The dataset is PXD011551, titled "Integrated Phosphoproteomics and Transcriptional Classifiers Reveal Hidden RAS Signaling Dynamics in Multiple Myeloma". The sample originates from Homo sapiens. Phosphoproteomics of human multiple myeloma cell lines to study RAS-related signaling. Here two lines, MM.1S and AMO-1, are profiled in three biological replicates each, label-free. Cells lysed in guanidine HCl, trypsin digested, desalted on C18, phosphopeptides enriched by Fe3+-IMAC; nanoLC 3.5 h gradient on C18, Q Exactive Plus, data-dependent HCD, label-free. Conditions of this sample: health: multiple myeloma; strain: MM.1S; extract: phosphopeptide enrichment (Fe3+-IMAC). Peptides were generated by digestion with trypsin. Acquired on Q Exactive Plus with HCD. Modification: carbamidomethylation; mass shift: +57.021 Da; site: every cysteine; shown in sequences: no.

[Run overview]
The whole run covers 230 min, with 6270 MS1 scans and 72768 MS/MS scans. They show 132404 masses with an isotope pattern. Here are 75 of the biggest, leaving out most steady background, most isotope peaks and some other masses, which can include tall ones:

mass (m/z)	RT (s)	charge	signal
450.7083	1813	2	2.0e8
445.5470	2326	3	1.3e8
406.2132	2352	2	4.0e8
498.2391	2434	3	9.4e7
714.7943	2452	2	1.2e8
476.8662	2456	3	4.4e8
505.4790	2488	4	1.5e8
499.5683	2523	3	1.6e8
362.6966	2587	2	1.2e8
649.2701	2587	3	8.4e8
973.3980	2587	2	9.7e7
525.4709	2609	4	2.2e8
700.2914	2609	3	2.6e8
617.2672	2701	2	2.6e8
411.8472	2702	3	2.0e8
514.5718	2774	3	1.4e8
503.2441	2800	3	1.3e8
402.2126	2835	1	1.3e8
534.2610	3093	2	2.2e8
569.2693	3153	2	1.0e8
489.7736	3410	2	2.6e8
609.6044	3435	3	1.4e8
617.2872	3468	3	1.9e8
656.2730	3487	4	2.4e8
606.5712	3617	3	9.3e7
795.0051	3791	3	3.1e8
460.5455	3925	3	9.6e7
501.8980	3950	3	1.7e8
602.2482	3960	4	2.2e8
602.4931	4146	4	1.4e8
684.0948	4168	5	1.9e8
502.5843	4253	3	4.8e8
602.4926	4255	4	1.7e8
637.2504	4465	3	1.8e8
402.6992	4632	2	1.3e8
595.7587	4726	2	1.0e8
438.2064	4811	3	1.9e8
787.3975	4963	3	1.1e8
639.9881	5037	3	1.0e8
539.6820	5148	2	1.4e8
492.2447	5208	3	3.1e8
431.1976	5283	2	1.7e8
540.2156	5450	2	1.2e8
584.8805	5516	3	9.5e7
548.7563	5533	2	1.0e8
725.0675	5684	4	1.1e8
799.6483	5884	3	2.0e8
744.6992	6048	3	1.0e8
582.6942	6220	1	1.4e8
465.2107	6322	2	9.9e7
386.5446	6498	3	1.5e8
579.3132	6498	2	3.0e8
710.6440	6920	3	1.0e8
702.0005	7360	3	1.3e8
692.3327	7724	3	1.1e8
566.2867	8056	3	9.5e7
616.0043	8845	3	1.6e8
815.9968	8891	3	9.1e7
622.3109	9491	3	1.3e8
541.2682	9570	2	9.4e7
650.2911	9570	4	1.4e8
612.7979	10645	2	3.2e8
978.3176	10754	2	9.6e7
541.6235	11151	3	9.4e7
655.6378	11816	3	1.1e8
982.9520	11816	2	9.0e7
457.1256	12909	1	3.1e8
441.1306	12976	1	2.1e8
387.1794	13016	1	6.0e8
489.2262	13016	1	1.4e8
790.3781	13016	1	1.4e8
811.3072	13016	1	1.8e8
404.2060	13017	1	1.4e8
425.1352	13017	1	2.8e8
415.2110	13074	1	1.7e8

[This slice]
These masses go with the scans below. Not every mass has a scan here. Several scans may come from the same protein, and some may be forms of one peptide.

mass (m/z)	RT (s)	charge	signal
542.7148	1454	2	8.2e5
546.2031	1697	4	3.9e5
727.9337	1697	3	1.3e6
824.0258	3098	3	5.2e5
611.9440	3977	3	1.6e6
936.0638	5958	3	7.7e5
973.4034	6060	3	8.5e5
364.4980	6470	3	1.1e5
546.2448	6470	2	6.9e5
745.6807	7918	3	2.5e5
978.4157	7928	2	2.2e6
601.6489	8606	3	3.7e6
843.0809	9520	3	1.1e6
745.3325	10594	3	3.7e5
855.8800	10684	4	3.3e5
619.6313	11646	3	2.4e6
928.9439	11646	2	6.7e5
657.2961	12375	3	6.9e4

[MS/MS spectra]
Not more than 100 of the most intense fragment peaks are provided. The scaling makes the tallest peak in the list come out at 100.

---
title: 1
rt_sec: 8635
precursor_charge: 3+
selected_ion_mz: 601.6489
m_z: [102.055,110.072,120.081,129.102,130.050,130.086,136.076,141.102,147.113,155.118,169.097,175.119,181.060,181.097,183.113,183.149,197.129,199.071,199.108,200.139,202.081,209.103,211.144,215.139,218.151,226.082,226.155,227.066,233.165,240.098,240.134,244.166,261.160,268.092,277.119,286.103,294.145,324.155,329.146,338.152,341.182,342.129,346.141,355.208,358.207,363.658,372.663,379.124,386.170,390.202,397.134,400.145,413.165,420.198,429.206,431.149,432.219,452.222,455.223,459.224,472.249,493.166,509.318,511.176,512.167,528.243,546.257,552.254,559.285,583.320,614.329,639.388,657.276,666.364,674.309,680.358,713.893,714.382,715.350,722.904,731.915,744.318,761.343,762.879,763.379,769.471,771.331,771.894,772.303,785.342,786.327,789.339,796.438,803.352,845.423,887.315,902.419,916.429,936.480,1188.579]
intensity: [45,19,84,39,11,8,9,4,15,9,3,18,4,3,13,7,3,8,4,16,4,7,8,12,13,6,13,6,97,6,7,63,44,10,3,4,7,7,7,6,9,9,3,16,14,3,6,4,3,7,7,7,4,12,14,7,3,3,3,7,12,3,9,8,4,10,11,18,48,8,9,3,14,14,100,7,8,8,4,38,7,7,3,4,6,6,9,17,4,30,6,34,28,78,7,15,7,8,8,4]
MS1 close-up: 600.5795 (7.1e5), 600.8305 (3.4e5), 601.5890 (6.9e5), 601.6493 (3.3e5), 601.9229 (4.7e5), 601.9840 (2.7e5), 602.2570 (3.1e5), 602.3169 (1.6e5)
Fragment assignments: 147.113 is y1 +K | 218.151 is y2 +A | 355.208 is y3 +H | 583.320 is y5 +ID | 936.480 is y8 +PQQ | 552.254 is y9^2 +S[Phospho] | 715.350 is y12^2 +IRG | 771.894 is y13^2 +I | 845.423 is y14^2 +F | 261.160 is b2 +LF | 129.102 is y1-H2O | 130.086 is y1-NH3 | 200.139 is y2-H2O | 452.222 is y4-H2O | 666.364 is y12-H3PO4^2 | 722.904 is y13-H3PO4^2 | 762.879 is y13-H2O^2 | 763.379 is y13-NH3^2 | 796.438 is y14-H3PO4^2 | 769.471 is b7-H3PO4 | 233.165 is a2 | 110.072 is H immonium | 120.081 is F immonium
Candidate: LFIIRGS[Phospho]PQQIDHAK
Conf.: 0.99
Other possibilities: -

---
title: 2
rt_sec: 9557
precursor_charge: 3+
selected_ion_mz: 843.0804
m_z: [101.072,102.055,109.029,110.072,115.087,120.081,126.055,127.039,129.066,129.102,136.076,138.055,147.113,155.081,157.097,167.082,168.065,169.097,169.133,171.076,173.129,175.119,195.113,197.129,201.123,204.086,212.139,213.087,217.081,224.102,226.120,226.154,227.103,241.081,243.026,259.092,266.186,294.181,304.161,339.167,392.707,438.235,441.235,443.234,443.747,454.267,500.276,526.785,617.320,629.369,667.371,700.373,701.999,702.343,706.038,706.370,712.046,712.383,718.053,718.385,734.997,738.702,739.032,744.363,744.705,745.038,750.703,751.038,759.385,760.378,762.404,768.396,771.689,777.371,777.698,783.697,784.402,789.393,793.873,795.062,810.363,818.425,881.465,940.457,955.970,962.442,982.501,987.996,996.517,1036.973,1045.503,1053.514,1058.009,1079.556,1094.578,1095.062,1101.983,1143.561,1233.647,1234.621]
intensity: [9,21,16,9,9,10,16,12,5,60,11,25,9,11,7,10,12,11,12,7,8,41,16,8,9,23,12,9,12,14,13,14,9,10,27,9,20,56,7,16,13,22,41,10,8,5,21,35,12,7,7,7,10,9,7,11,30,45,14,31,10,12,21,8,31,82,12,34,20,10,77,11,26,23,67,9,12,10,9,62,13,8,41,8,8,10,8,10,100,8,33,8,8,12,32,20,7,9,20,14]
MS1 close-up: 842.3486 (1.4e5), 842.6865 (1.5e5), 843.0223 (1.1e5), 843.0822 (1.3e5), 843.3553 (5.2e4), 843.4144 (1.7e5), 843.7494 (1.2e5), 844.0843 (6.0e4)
Fragment assignments: 175.119 is y1 +R | 443.234 is y4 +PGN | 784.402 is y7 +PPF | 392.707 is y7^2 | 881.465 is y8 +P | 441.235 is y8^2 | 982.501 is y9 +T | 1079.556 is y10 +P | 1233.647 is y12 +PG | 617.320 is y12^2 | 1045.503 is y20^2 | 1143.561 is y22^2 +PV | 795.062 is y23^3 +P | 339.167 is b4 | 438.235 is b5 +V | 996.517 is y20-H3PO4^2 | 1036.973 is y20-NH3^2 | 1094.578 is y22-H3PO4^2 | 224.102 is b3-H2O | 294.181 is PPV internal | 101.072 is Q immonium | 120.081 is F immonium
Candidate: GSPPVPGGPRQPS[Phospho]PGPTPPPFPGNR
Conf.: 0.90
Other possibilities: -

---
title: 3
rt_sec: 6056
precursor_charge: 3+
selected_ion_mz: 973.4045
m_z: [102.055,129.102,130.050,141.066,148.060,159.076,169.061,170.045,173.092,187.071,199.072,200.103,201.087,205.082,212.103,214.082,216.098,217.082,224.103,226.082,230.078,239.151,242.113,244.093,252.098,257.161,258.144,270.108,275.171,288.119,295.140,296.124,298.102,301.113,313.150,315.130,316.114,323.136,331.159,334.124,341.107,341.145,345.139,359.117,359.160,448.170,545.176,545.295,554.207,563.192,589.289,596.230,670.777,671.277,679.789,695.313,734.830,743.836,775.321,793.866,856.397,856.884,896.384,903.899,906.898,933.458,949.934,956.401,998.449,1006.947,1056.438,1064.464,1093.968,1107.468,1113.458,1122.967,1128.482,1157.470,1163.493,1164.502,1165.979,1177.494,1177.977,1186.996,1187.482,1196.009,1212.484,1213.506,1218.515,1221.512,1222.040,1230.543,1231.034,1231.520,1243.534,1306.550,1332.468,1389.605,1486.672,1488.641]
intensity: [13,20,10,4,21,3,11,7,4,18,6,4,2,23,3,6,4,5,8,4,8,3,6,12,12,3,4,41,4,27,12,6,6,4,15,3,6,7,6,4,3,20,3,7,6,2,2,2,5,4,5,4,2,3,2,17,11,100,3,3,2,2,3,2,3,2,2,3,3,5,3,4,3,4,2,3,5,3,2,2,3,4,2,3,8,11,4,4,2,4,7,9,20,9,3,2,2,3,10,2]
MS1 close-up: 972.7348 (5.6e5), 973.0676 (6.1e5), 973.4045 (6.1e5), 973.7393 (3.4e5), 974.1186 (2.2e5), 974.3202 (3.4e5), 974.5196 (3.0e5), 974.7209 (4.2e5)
Fragment assignments: 148.060 is y1 +E | 205.082 is y2 +G | 334.124 is y3 +E | 448.170 is y4 +N | 563.192 is y5 +D | 1107.468 is y10 | 1306.550 is y12 +AQ | 1122.967 is y20^2 | 1187.482 is y21^2 +E | 187.071 is b2 +EG | 288.119 is b3 +T | 359.160 is b4 +A | 1177.494 is b22^2 | 130.050 is y1-H2O | 316.114 is y3-H2O | 545.176 is y5-H2O | 1218.515 is y11-NH3 | 1230.543 is y23-H3PO4^2 | 169.061 is b2-H2O | 270.108 is b3-H2O | 341.145 is b4-H2O | 102.055 is a1 | 159.076 is a2 | 331.159 is a4 | 301.113 is ENG internal | 341.107 is DNE-H2O internal | 359.117 is DNE internal | 1231.034 is y23-H3PO4^2 M+1
Candidate: EGTAPSENGET[Phospho]KAEEAQKTESVDNEGE isolated at M+2
Conf.: 0.50
Other possibilities: EGTAPSENGETKAEEAQKTES[Phospho]VDNEGE isolated at M+2 (0.20); EGTAPSENGETKAEEAQKT[Phospho]ESVDNEGE isolated at M+2 (0.15); EGTAPS[Phospho]ENGETKAEEAQKTESVDNEGE isolated at M+2 (0.05)
These differ only in where the modification sits.

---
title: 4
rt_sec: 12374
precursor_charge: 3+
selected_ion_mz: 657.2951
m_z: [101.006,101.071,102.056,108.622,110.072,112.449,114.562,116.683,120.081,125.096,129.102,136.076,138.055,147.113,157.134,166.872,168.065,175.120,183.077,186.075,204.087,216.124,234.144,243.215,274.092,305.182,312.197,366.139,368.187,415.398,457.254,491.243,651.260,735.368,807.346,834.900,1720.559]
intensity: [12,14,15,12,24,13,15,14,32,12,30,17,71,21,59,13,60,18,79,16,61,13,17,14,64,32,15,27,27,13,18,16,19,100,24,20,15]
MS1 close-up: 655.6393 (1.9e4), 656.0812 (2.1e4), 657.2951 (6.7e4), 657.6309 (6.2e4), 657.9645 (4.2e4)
Fragment assignments: 147.113 is y1 +K | 234.144 is y2 +S | 305.182 is y3 +A | 491.243 is y5 +AD | 735.368 is y7 +PF | 368.187 is y7^2 | 651.260 is y11^2 | 129.102 is y1-H2O | 183.077 is b2-H2O | 102.056 is a1 | 101.071 is Q immonium | 110.072 is H immonium | 120.081 is F immonium
Candidate: [Acetyl]-SAIQNLHS[Phospho]FDPFADASK
Conf.: 0.80
Other possibilities: [Acetyl]-S[Phospho]AIQNLHSFDPFADASK (0.10)
These differ only in where the modification sits.

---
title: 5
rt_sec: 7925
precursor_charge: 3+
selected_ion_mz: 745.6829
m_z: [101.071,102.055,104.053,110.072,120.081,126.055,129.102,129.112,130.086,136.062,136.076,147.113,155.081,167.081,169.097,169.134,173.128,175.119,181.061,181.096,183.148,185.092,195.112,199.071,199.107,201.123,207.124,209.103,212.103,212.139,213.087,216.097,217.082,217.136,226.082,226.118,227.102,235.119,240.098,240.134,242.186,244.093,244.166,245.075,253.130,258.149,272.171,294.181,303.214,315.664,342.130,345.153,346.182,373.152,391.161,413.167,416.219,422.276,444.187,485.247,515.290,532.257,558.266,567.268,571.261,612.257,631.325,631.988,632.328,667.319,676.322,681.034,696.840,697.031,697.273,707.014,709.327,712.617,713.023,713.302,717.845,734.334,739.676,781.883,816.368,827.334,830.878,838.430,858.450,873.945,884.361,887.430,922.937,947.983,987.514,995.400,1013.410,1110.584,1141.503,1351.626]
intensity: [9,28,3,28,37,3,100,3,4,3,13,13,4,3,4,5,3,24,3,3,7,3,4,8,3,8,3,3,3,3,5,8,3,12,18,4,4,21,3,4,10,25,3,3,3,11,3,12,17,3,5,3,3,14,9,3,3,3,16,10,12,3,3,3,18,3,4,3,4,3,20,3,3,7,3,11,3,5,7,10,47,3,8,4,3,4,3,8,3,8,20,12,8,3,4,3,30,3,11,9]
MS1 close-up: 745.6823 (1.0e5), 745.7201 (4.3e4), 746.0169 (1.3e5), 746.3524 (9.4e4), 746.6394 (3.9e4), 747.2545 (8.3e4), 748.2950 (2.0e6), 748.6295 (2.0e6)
Fragment assignments: 175.119 is y1 +R | 612.257 is y4 +NCY | 713.302 is y5 +T | 827.334 is y6 +N | 884.361 is y7 +G | 1013.410 is y8 +E | 1141.503 is y9 +K | 571.261 is y9^2 | 1351.626 is y11 +PL | 676.322 is y11^2 | 830.878 is y13^2 +KT[Phospho] | 887.430 is y14^2 +L | 922.937 is y15^2 +A | 244.093 is b2 +EN | 391.161 is b3 +F | 995.400 is y8-H2O | 717.845 is y12-H3PO4^2 | 781.883 is y13-H3PO4^2 | 838.430 is y14-H3PO4^2 | 873.945 is y15-H3PO4^2 | 226.082 is b2-H2O | 373.152 is b3-H2O | 444.187 is b4-H2O | 102.055 is a1 | 216.097 is a2 | 713.023 is p-H3PO4^3 | 739.676 is p-H2O^3 | 242.186 is LK internal | 120.081 is F immonium | 129.112 is R immonium | 136.076 is Y immonium
Candidate: ENFALKT[Phospho]PLKEGNTNCYR
Conf.: 0.99
Other possibilities: -

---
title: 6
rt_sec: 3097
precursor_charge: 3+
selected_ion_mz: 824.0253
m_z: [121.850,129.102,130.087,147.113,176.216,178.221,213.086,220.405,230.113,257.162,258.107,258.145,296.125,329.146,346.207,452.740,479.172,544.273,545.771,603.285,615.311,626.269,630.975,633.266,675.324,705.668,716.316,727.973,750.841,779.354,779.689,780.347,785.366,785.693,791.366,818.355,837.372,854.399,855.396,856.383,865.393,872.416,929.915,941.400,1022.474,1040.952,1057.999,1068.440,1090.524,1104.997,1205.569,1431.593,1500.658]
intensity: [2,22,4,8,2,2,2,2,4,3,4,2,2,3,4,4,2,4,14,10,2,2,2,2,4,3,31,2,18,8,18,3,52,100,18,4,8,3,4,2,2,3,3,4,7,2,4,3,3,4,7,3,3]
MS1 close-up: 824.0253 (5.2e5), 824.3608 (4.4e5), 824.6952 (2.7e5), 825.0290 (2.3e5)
Fragment assignments: 147.113 is y1 +K | 346.207 is y3 +AQ | 675.324 is y6 +AEE | 452.740 is y8^2 +TK | 1090.524 is y10 +GE | 545.771 is y10^2 | 1205.569 is y11 +N[Deamidated] | 603.285 is y11^2 | 258.107 is b2 +QE | 329.146 is b3 +A | 872.416 is b9 | 633.266 is b12^2 +PS[Phospho]E | 129.102 is y1-H2O | 130.087 is y1-NH3 | 257.162 is y2-H2O | 258.145 is y2-NH3 | 1500.658 is y14-H3PO4 | 750.841 is y14-H3PO4^2 | 865.393 is y17-H3PO4^2 | 929.915 is y18-H3PO4^2 | 1022.474 is y20-H3PO4^2 | 1057.999 is y21-H3PO4^2 | 626.269 is b6-NH3 | 854.399 is b9-H2O | 855.396 is b9-NH3 | 230.113 is a2 | 791.366 is p-H3PO4^3 | 818.355 is p-NH3^3
Candidate: QEAGKEGTAPS[Phospho]EN[Deamidated]GETKAEEAQK
Conf.: 0.90
Other possibilities: -

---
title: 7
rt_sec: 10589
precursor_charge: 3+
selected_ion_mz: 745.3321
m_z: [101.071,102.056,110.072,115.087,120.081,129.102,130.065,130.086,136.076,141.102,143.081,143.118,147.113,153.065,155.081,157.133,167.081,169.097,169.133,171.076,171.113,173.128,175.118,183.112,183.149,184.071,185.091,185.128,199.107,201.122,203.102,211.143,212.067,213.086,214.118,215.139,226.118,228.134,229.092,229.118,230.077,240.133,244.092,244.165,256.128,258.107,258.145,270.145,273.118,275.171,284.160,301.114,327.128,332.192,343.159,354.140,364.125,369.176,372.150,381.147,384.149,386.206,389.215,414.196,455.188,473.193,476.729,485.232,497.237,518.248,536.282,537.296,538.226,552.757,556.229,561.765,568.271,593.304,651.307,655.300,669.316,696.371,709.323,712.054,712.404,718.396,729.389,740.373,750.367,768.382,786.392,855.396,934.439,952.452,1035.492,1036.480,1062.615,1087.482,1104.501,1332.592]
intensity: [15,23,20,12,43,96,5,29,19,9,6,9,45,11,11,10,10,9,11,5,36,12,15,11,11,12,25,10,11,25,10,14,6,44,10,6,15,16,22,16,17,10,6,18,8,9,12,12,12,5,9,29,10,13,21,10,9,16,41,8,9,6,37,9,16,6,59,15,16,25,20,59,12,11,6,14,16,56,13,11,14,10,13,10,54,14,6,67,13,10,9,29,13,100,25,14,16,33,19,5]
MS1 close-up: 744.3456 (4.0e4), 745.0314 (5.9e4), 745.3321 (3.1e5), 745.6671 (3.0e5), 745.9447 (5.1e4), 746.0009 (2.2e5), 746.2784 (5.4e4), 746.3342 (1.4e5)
Fragment assignments: 147.113 is y1 +K | 275.171 is y2 +Q | 332.192 is y3 +G | 389.215 is y4 +G | 536.282 is y5 +F | 593.304 is y6 +G | 740.373 is y7 +F | 855.396 is y8 +D | 952.452 is y9 +P | 476.729 is y9^2 | 171.113 is b2 +IG | 228.134 is b3 +G | 343.159 is b4 +D | 414.196 is b5 +A | 485.232 is b6 +A | 786.392 is b9 +TTV | 129.102 is y1-H2O | 130.086 is y1-NH3 | 258.145 is y2-NH3 | 934.439 is y9-H2O | 1035.492 is y10-H3PO4 | 518.248 is y10-H3PO4^2 | 561.765 is y11-H3PO4^2 | 568.271 is b7-H2O | 669.316 is b8-H2O | 768.382 is b9-H2O | 143.118 is a2 | 386.206 is a5 | 230.077 is GGD internal | 244.092 is GDA internal | 258.107 is DAA internal | 301.114 is GGDA internal | 101.071 is Q immonium | 120.081 is F immonium
Candidate: IGGDAATTVNNST[Phospho]PDFGFGGQK
Conf.: 0.95
Other possibilities: -

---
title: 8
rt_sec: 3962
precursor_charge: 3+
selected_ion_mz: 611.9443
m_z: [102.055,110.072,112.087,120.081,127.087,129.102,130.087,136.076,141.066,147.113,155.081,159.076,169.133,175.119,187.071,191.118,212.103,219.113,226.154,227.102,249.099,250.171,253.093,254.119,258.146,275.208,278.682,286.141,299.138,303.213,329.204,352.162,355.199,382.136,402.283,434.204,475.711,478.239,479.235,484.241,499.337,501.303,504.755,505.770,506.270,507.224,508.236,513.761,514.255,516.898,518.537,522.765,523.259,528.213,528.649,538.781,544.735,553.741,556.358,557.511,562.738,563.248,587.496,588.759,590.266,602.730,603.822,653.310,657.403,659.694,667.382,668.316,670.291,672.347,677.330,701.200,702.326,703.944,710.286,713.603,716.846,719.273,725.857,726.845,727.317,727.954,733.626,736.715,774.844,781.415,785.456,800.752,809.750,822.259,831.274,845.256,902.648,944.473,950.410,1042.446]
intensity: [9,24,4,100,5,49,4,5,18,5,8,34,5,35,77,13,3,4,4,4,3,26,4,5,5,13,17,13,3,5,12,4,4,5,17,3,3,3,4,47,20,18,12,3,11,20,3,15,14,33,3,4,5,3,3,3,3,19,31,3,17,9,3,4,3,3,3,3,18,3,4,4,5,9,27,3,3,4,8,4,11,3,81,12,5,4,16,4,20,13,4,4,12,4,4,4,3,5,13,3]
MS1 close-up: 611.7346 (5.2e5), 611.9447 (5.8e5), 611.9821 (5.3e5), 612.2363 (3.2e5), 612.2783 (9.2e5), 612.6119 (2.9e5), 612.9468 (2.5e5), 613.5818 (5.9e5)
Fragment assignments: 147.113 is y1 +K | 275.208 is y2 +K | 501.303 is y4 +PE | 590.266 is y10^2 | 774.844 is y15^2 | 516.898 is y15^3 | 187.071 is b2 +GE | 286.141 is b3 +V | 129.102 is y1-H2O | 130.087 is y1-NH3 | 667.382 is y6-H3PO4 | 781.415 is y8-H3PO4 | 944.473 is y9-H3PO4 | 677.330 is y14-H3PO4^2 | 725.857 is y15-H3PO4^2 | 159.076 is a2 | 258.146 is a3 | 212.103 is PGG internal | 355.199 is PEK internal | 102.055 is E immonium | 110.072 is H immonium | 136.076 is Y immonium
Candidate: GEVPGGSAHYGGPS[Phospho]PEKK
Conf.: 0.99
Other possibilities: -

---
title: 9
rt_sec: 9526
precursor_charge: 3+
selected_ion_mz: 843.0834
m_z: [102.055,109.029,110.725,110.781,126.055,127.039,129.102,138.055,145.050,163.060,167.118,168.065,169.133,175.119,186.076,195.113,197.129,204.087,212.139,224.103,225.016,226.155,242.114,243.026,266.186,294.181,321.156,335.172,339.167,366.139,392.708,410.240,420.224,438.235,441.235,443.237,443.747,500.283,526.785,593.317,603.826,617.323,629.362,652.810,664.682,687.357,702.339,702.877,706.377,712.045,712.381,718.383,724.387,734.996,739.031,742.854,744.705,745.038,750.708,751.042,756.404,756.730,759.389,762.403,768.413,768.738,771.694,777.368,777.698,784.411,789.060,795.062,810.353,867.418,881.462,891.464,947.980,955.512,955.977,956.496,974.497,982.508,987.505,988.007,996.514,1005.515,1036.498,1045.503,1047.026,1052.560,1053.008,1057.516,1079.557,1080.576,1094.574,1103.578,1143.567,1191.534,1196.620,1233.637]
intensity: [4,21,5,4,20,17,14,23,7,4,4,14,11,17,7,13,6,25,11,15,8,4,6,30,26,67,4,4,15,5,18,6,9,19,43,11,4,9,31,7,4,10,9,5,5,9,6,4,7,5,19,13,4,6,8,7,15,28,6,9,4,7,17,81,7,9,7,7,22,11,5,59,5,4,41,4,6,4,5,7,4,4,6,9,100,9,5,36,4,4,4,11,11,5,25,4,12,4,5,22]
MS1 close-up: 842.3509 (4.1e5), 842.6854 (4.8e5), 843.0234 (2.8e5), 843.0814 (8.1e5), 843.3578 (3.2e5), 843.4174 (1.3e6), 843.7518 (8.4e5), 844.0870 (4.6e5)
The same precursor as scan 2. Recurring here: scan 2's y8^2, y9, y10, y12, y12^2, y20^2, y22^2 and y23^3.
Fragment assignments: 175.119 is y1 +R | 443.237 is y4 +PGN | 687.357 is y6 +PF | 784.411 is y7 +P | 392.708 is y7^2 | 881.462 is y8 +P | 441.235 is y8^2 | 982.508 is y9 +T | 1079.557 is y10 +P | 1233.637 is y12 +PG | 617.323 is y12^2 | 1045.503 is y20^2 | 1143.567 is y22^2 +PV | 795.062 is y23^3 +P | 242.114 is b3 +GSP | 339.167 is b4 +P | 438.235 is b5 +V | 947.980 is y19-H3PO4^2 | 996.514 is y20-H3PO4^2 | 1036.498 is y20-H2O^2 | 1094.574 is y22-H3PO4^2 | 224.103 is b3-H2O | 321.156 is b4-H2O | 420.224 is b5-H2O | 1196.620 is b13-H3PO4 | 410.240 is a5 | 294.181 is PPV internal | 593.317 is PGGPRQ internal
Candidate: GSPPVPGGPRQPS[Phospho]PGPTPPPFPGNR
Conf.: 0.99
Other possibilities: -

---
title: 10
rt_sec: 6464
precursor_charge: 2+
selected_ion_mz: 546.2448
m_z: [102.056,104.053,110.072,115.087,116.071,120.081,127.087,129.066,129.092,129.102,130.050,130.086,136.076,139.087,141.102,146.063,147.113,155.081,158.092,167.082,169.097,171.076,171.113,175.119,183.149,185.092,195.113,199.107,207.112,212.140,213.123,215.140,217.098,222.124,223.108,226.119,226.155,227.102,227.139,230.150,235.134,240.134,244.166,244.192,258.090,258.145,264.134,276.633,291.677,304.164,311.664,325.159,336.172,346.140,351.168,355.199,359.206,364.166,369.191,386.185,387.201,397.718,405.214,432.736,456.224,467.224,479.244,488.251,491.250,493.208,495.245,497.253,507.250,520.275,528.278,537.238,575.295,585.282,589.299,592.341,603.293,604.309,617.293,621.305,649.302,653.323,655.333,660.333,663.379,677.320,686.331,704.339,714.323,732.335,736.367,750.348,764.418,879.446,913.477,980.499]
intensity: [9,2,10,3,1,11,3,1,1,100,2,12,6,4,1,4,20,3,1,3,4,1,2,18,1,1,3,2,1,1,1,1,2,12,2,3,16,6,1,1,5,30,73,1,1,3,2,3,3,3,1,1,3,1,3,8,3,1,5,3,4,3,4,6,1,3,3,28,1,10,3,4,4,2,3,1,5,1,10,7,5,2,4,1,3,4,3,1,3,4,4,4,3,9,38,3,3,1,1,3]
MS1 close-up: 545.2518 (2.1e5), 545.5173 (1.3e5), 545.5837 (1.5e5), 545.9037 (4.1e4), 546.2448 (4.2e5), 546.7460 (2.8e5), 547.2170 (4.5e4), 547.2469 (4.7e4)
Fragment assignments: 147.113 is y1 +K | 244.166 is y2 +P | 520.275 is y4 +FE | 258.145 is b2 +EK | 405.214 is b3 +F | 129.102 is y1-H2O | 130.086 is y1-NH3 | 226.155 is y2-H2O | 227.139 is y2-NH3 | 355.199 is y3-H2O | 589.299 is y5-H3PO4 | 736.367 is y6-H3PO4 | 432.736 is y7-H3PO4^2 | 240.134 is b2-H2O | 387.201 is b3-H2O | 621.305 is b5-H3PO4 | 750.348 is b6-H3PO4 | 102.056 is a1 | 230.150 is a2 | 497.253 is p-H3PO4^2 | 537.238 is p-H2O^2 | 120.081 is F immonium
Candidate: EKFS[Phospho]FEPK
Conf.: 0.99
Other possibilities: -

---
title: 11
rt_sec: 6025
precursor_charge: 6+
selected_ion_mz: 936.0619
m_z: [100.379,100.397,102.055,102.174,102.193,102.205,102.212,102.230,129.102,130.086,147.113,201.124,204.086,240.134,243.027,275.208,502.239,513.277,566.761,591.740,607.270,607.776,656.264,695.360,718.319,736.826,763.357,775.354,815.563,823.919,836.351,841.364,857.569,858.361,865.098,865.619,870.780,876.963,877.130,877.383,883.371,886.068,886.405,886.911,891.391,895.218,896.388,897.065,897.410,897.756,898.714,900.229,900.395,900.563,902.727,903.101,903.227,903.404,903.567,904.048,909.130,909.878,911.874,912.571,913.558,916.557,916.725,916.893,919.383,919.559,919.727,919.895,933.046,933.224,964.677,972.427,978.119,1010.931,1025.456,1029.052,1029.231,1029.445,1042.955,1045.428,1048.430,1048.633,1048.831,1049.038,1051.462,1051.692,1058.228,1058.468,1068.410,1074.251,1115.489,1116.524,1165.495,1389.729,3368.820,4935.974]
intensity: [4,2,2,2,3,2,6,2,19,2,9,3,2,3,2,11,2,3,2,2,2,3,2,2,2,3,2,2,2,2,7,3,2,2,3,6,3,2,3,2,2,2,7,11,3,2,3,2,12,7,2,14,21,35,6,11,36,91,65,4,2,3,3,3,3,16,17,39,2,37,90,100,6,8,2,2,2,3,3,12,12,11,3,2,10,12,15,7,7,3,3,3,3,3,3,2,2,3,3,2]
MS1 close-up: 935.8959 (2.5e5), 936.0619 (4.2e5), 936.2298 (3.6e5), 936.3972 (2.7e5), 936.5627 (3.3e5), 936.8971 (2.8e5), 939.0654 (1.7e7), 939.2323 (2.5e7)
Fragment assignments: -
Candidate: no confident match

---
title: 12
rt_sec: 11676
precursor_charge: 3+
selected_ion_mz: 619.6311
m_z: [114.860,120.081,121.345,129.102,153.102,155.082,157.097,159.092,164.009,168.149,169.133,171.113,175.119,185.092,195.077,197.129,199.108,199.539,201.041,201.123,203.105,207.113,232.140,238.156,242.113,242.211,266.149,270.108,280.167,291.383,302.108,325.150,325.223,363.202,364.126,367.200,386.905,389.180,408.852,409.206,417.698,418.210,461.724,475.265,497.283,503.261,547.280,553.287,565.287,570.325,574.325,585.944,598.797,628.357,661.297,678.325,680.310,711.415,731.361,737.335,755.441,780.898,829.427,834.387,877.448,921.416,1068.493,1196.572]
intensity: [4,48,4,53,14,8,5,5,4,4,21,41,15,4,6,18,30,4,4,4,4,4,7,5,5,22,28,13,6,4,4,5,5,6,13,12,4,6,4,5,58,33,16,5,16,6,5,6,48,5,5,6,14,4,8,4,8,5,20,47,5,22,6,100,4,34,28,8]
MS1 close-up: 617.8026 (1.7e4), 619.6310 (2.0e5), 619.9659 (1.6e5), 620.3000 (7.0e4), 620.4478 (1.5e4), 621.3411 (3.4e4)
Fragment assignments: 175.119 is y1 +R | 232.140 is y2 +G | 565.287 is y4 +FW | 680.310 is y5 +D | 737.335 is y6 +G | 834.387 is y7 +P | 417.698 is y7^2 | 921.416 is y8 +S | 1068.493 is y9 +F | 1196.572 is y10 +K | 598.797 is y10^2 | 585.944 is y15^3 | 199.108 is b2 +TP | 661.297 is b6 | 547.280 is y4-H2O | 731.361 is y13-H3PO4^2 | 780.898 is y14-H3PO4^2 | 829.427 is y15-H3PO4^2 | 280.167 is b3-H2O | 367.200 is b4-H3PO4 | 171.113 is a2 | 155.082 is PG internal | 157.097 is SP-CO internal | 169.133 is PV-CO internal | 185.092 is SP internal | 197.129 is PV internal | 242.113 is SPG internal | 270.108 is PGD internal | 325.223 is PVK internal | 363.202 is KFS internal | 364.126 is PVS[Phospho] internal | 389.180 is FSPG internal | 120.081 is F immonium | 159.092 is W immonium
Candidate: TPVS[Phospho]PVKFSPGDFWGR
Conf.: 0.99
Other possibilities: -

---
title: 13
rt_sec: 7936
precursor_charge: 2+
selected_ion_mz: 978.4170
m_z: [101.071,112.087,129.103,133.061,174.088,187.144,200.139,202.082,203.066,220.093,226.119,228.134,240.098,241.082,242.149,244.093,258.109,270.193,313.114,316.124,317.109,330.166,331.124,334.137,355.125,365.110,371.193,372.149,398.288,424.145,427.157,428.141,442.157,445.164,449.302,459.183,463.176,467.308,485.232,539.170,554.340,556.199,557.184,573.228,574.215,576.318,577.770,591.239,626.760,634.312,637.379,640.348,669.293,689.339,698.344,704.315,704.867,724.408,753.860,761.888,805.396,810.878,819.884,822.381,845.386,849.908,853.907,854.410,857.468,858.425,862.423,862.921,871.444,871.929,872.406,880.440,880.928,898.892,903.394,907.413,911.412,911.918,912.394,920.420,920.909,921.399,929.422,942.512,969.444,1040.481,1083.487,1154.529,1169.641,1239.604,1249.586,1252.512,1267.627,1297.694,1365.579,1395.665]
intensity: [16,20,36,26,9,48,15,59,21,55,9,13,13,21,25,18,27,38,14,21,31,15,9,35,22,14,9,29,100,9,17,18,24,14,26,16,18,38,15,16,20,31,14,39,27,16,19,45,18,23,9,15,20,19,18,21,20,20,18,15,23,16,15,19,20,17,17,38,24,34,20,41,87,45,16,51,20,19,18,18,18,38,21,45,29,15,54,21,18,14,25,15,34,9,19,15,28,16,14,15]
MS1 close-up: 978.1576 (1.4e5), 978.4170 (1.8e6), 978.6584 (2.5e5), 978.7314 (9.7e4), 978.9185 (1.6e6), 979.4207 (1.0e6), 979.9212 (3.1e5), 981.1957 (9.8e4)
Fragment assignments: 133.061 is y1 +N | 220.093 is y2 +S | 334.137 is y3 +N | 463.176 is y4 +E | 591.239 is y5 +Q | 704.315 is y6 +I | 270.193 is b2 +RL | 398.288 is b3 +K | 1252.512 is b10 | 626.760 is b10^2 | 912.394 is b15^2 | 202.082 is y2-H2O | 203.066 is y2-NH3 | 316.124 is y3-H2O | 317.109 is y3-NH3 | 445.164 is y4-H2O | 573.228 is y5-H2O | 574.215 is y5-NH3 | 467.308 is b4-H3PO4 | 554.340 is b5-H3PO4 | 634.312 is b5-H2O | 822.381 is b7-H3PO4 | 485.232 is b8-H3PO4^2 | 1040.481 is b9-H3PO4 | 1154.529 is b10-H3PO4 | 577.770 is b10-H3PO4^2 | 1267.627 is b11-H3PO4 | 1395.665 is b12-H3PO4 | 698.344 is b12-H3PO4^2 | 819.884 is b14-H3PO4^2 | 903.394 is b15-H2O^2 | 929.422 is p-H3PO4^2 | 313.114 is ENS-H2O internal | 331.124 is ENS internal | 371.193 is IQE internal | 372.149 is QEN internal | 459.183 is QENS internal | 101.071 is Q immonium | 112.087 is R-NH3 immonium
Candidate: RLKS[Phospho]STS[Phospho]FANIQENSN
Conf.: 0.45
Other possibilities: RLKS[Phospho]ST[Phospho]SFANIQENSN (0.20); RLKSS[Phospho]TS[Phospho]FANIQENSN (0.20); RLKSS[Phospho]T[Phospho]SFANIQENSN (0.05)
These differ only in where the modification sits.

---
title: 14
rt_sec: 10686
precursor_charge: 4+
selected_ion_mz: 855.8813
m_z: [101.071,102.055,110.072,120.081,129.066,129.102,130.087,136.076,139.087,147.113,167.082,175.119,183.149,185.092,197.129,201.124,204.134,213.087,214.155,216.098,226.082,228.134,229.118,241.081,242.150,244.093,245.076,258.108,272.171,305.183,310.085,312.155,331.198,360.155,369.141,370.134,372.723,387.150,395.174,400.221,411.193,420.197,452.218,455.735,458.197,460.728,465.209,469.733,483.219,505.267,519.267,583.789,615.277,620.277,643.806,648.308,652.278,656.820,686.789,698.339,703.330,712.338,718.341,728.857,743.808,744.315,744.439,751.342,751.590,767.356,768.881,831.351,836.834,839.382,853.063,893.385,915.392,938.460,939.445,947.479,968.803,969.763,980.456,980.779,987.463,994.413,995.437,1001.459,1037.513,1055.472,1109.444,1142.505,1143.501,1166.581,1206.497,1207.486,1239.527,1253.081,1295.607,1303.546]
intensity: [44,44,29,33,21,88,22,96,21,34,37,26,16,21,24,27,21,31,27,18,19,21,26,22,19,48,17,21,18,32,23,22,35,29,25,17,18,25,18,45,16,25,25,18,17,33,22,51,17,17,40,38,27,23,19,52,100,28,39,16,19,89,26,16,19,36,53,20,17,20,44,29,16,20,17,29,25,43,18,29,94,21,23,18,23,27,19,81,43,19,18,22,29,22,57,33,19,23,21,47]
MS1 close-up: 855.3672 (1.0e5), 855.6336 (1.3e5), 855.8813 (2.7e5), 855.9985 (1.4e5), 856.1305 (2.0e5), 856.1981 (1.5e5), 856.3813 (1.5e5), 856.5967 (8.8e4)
Fragment assignments: -
Candidate: no peptide assigned

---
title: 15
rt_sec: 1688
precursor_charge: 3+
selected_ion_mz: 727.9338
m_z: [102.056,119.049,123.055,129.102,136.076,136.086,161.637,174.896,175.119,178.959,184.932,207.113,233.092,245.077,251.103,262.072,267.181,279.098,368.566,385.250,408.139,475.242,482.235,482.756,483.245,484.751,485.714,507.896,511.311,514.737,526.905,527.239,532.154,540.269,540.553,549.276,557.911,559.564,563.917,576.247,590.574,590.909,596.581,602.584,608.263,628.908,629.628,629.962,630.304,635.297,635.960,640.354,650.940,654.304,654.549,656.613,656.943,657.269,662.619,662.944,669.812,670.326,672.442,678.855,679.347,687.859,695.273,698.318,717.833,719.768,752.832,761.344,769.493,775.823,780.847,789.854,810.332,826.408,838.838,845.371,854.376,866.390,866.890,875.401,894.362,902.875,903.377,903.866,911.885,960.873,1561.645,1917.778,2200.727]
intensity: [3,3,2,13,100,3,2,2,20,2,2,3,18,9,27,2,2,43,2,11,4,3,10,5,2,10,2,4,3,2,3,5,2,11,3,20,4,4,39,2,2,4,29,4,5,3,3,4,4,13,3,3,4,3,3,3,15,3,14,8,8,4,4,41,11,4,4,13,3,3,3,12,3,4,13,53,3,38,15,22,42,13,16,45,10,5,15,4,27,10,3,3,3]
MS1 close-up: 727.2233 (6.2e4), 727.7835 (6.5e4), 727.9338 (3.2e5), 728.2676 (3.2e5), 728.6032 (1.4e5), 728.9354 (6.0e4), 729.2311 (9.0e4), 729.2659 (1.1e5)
Fragment assignments: 175.119 is y1 +R | 511.311 is y4 +AHK | 640.354 is y5 +E | 484.751 is y8^2 +GRD | 549.276 is y9^2 +E | 635.297 is y11^2 +GD | 775.823 is y14^2 +GGS[Phospho] | 279.098 is b2 +YD | 408.139 is b3 +E | 540.269 is y9-H2O^2 | 669.812 is y12-H3PO4^2 | 698.318 is y13-H3PO4^2 | 810.332 is y15-H3PO4^2 | 838.838 is y16-H3PO4^2 | 903.377 is y17-H3PO4^2 | 960.873 is y18-H3PO4^2 | 251.103 is a2 | 695.273 is p-H3PO4^3 | 102.056 is E immonium | 136.076 is Y immonium
Candidate: YDEGS[Phospho]GGS[Phospho]GDEGRDEAHKR
Conf.: 0.99
Other possibilities: -

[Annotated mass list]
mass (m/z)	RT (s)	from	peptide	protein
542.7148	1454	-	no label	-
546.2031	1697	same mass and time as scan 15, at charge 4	YDEGS[Phospho]GGS[Phospho]GDEGRDEAHKR	RECQL5
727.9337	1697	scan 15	YDEGS[Phospho]GGS[Phospho]GDEGRDEAHKR	RECQL5
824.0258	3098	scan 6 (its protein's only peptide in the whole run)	QEAGKEGTAPS[Phospho]EN[Deamidated]GETKAEEAQK	HMGN3 (rests on one peptide)
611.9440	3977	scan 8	GEVPGGSAHYGGPS[Phospho]PEKK	RECQL5
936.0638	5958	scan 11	no label	-
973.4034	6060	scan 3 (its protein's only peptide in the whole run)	EGTAPSENGET[Phospho]KAEEAQKTESVDNEGE isolated at M+2 (site uncertain)	HMGN3 (rests on one peptide)
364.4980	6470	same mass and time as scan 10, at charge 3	EKFS[Phospho]FEPK	RPS6KB1
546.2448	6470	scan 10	EKFS[Phospho]FEPK	RPS6KB1
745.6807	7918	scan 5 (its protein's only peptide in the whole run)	ENFALKT[Phospho]PLKEGNTNCYR	HMMR (rests on one peptide)
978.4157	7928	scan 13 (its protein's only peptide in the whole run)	RLKS[Phospho]STS[Phospho]FANIQENSN (site uncertain)	OSTM1 (rests on one peptide)
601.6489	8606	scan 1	LFIIRGS[Phospho]PQQIDHAK	KHSRP
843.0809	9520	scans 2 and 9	GSPPVPGGPRQPS[Phospho]PGPTPPPFPGNR	WIPF1
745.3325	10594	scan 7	IGGDAATTVNNST[Phospho]PDFGFGGQK	KHSRP
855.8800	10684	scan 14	no label	-
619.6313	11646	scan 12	TPVS[Phospho]PVKFSPGDFWGR	RPS6KB1
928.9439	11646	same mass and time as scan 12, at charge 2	TPVS[Phospho]PVKFSPGDFWGR	RPS6KB1
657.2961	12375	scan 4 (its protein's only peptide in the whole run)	[Acetyl]-SAIQNLHS[Phospho]FDPFADASK (site uncertain)	EIF1 (rests on one peptide)

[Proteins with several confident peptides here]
- Scans 1 and 7: 2 peptides of Far upstream element-binding protein 2 (KHSRP, Q92945). These scans cover residues 88-109 and 474-488 of its 711 residues.
- Scans 3 and 6: 2 peptides of High mobility group nucleosome-binding domain-containing protein 3 (HMGN3, Q15651). These scans cover residues 68-99 of its 99 residues.
- Scans 8 and 15: 2 peptides of ATP-dependent DNA helicase Q5 (RECQL5, O94762). These scans cover residues 484-502 and 714-731 of its 991 residues.
- Scans 10 and 12: 2 peptides of Ribosomal protein S6 kinase beta-1 (RPS6KB1, P23443). These scans cover residues 424-431 and 444-459 of its 525 residues.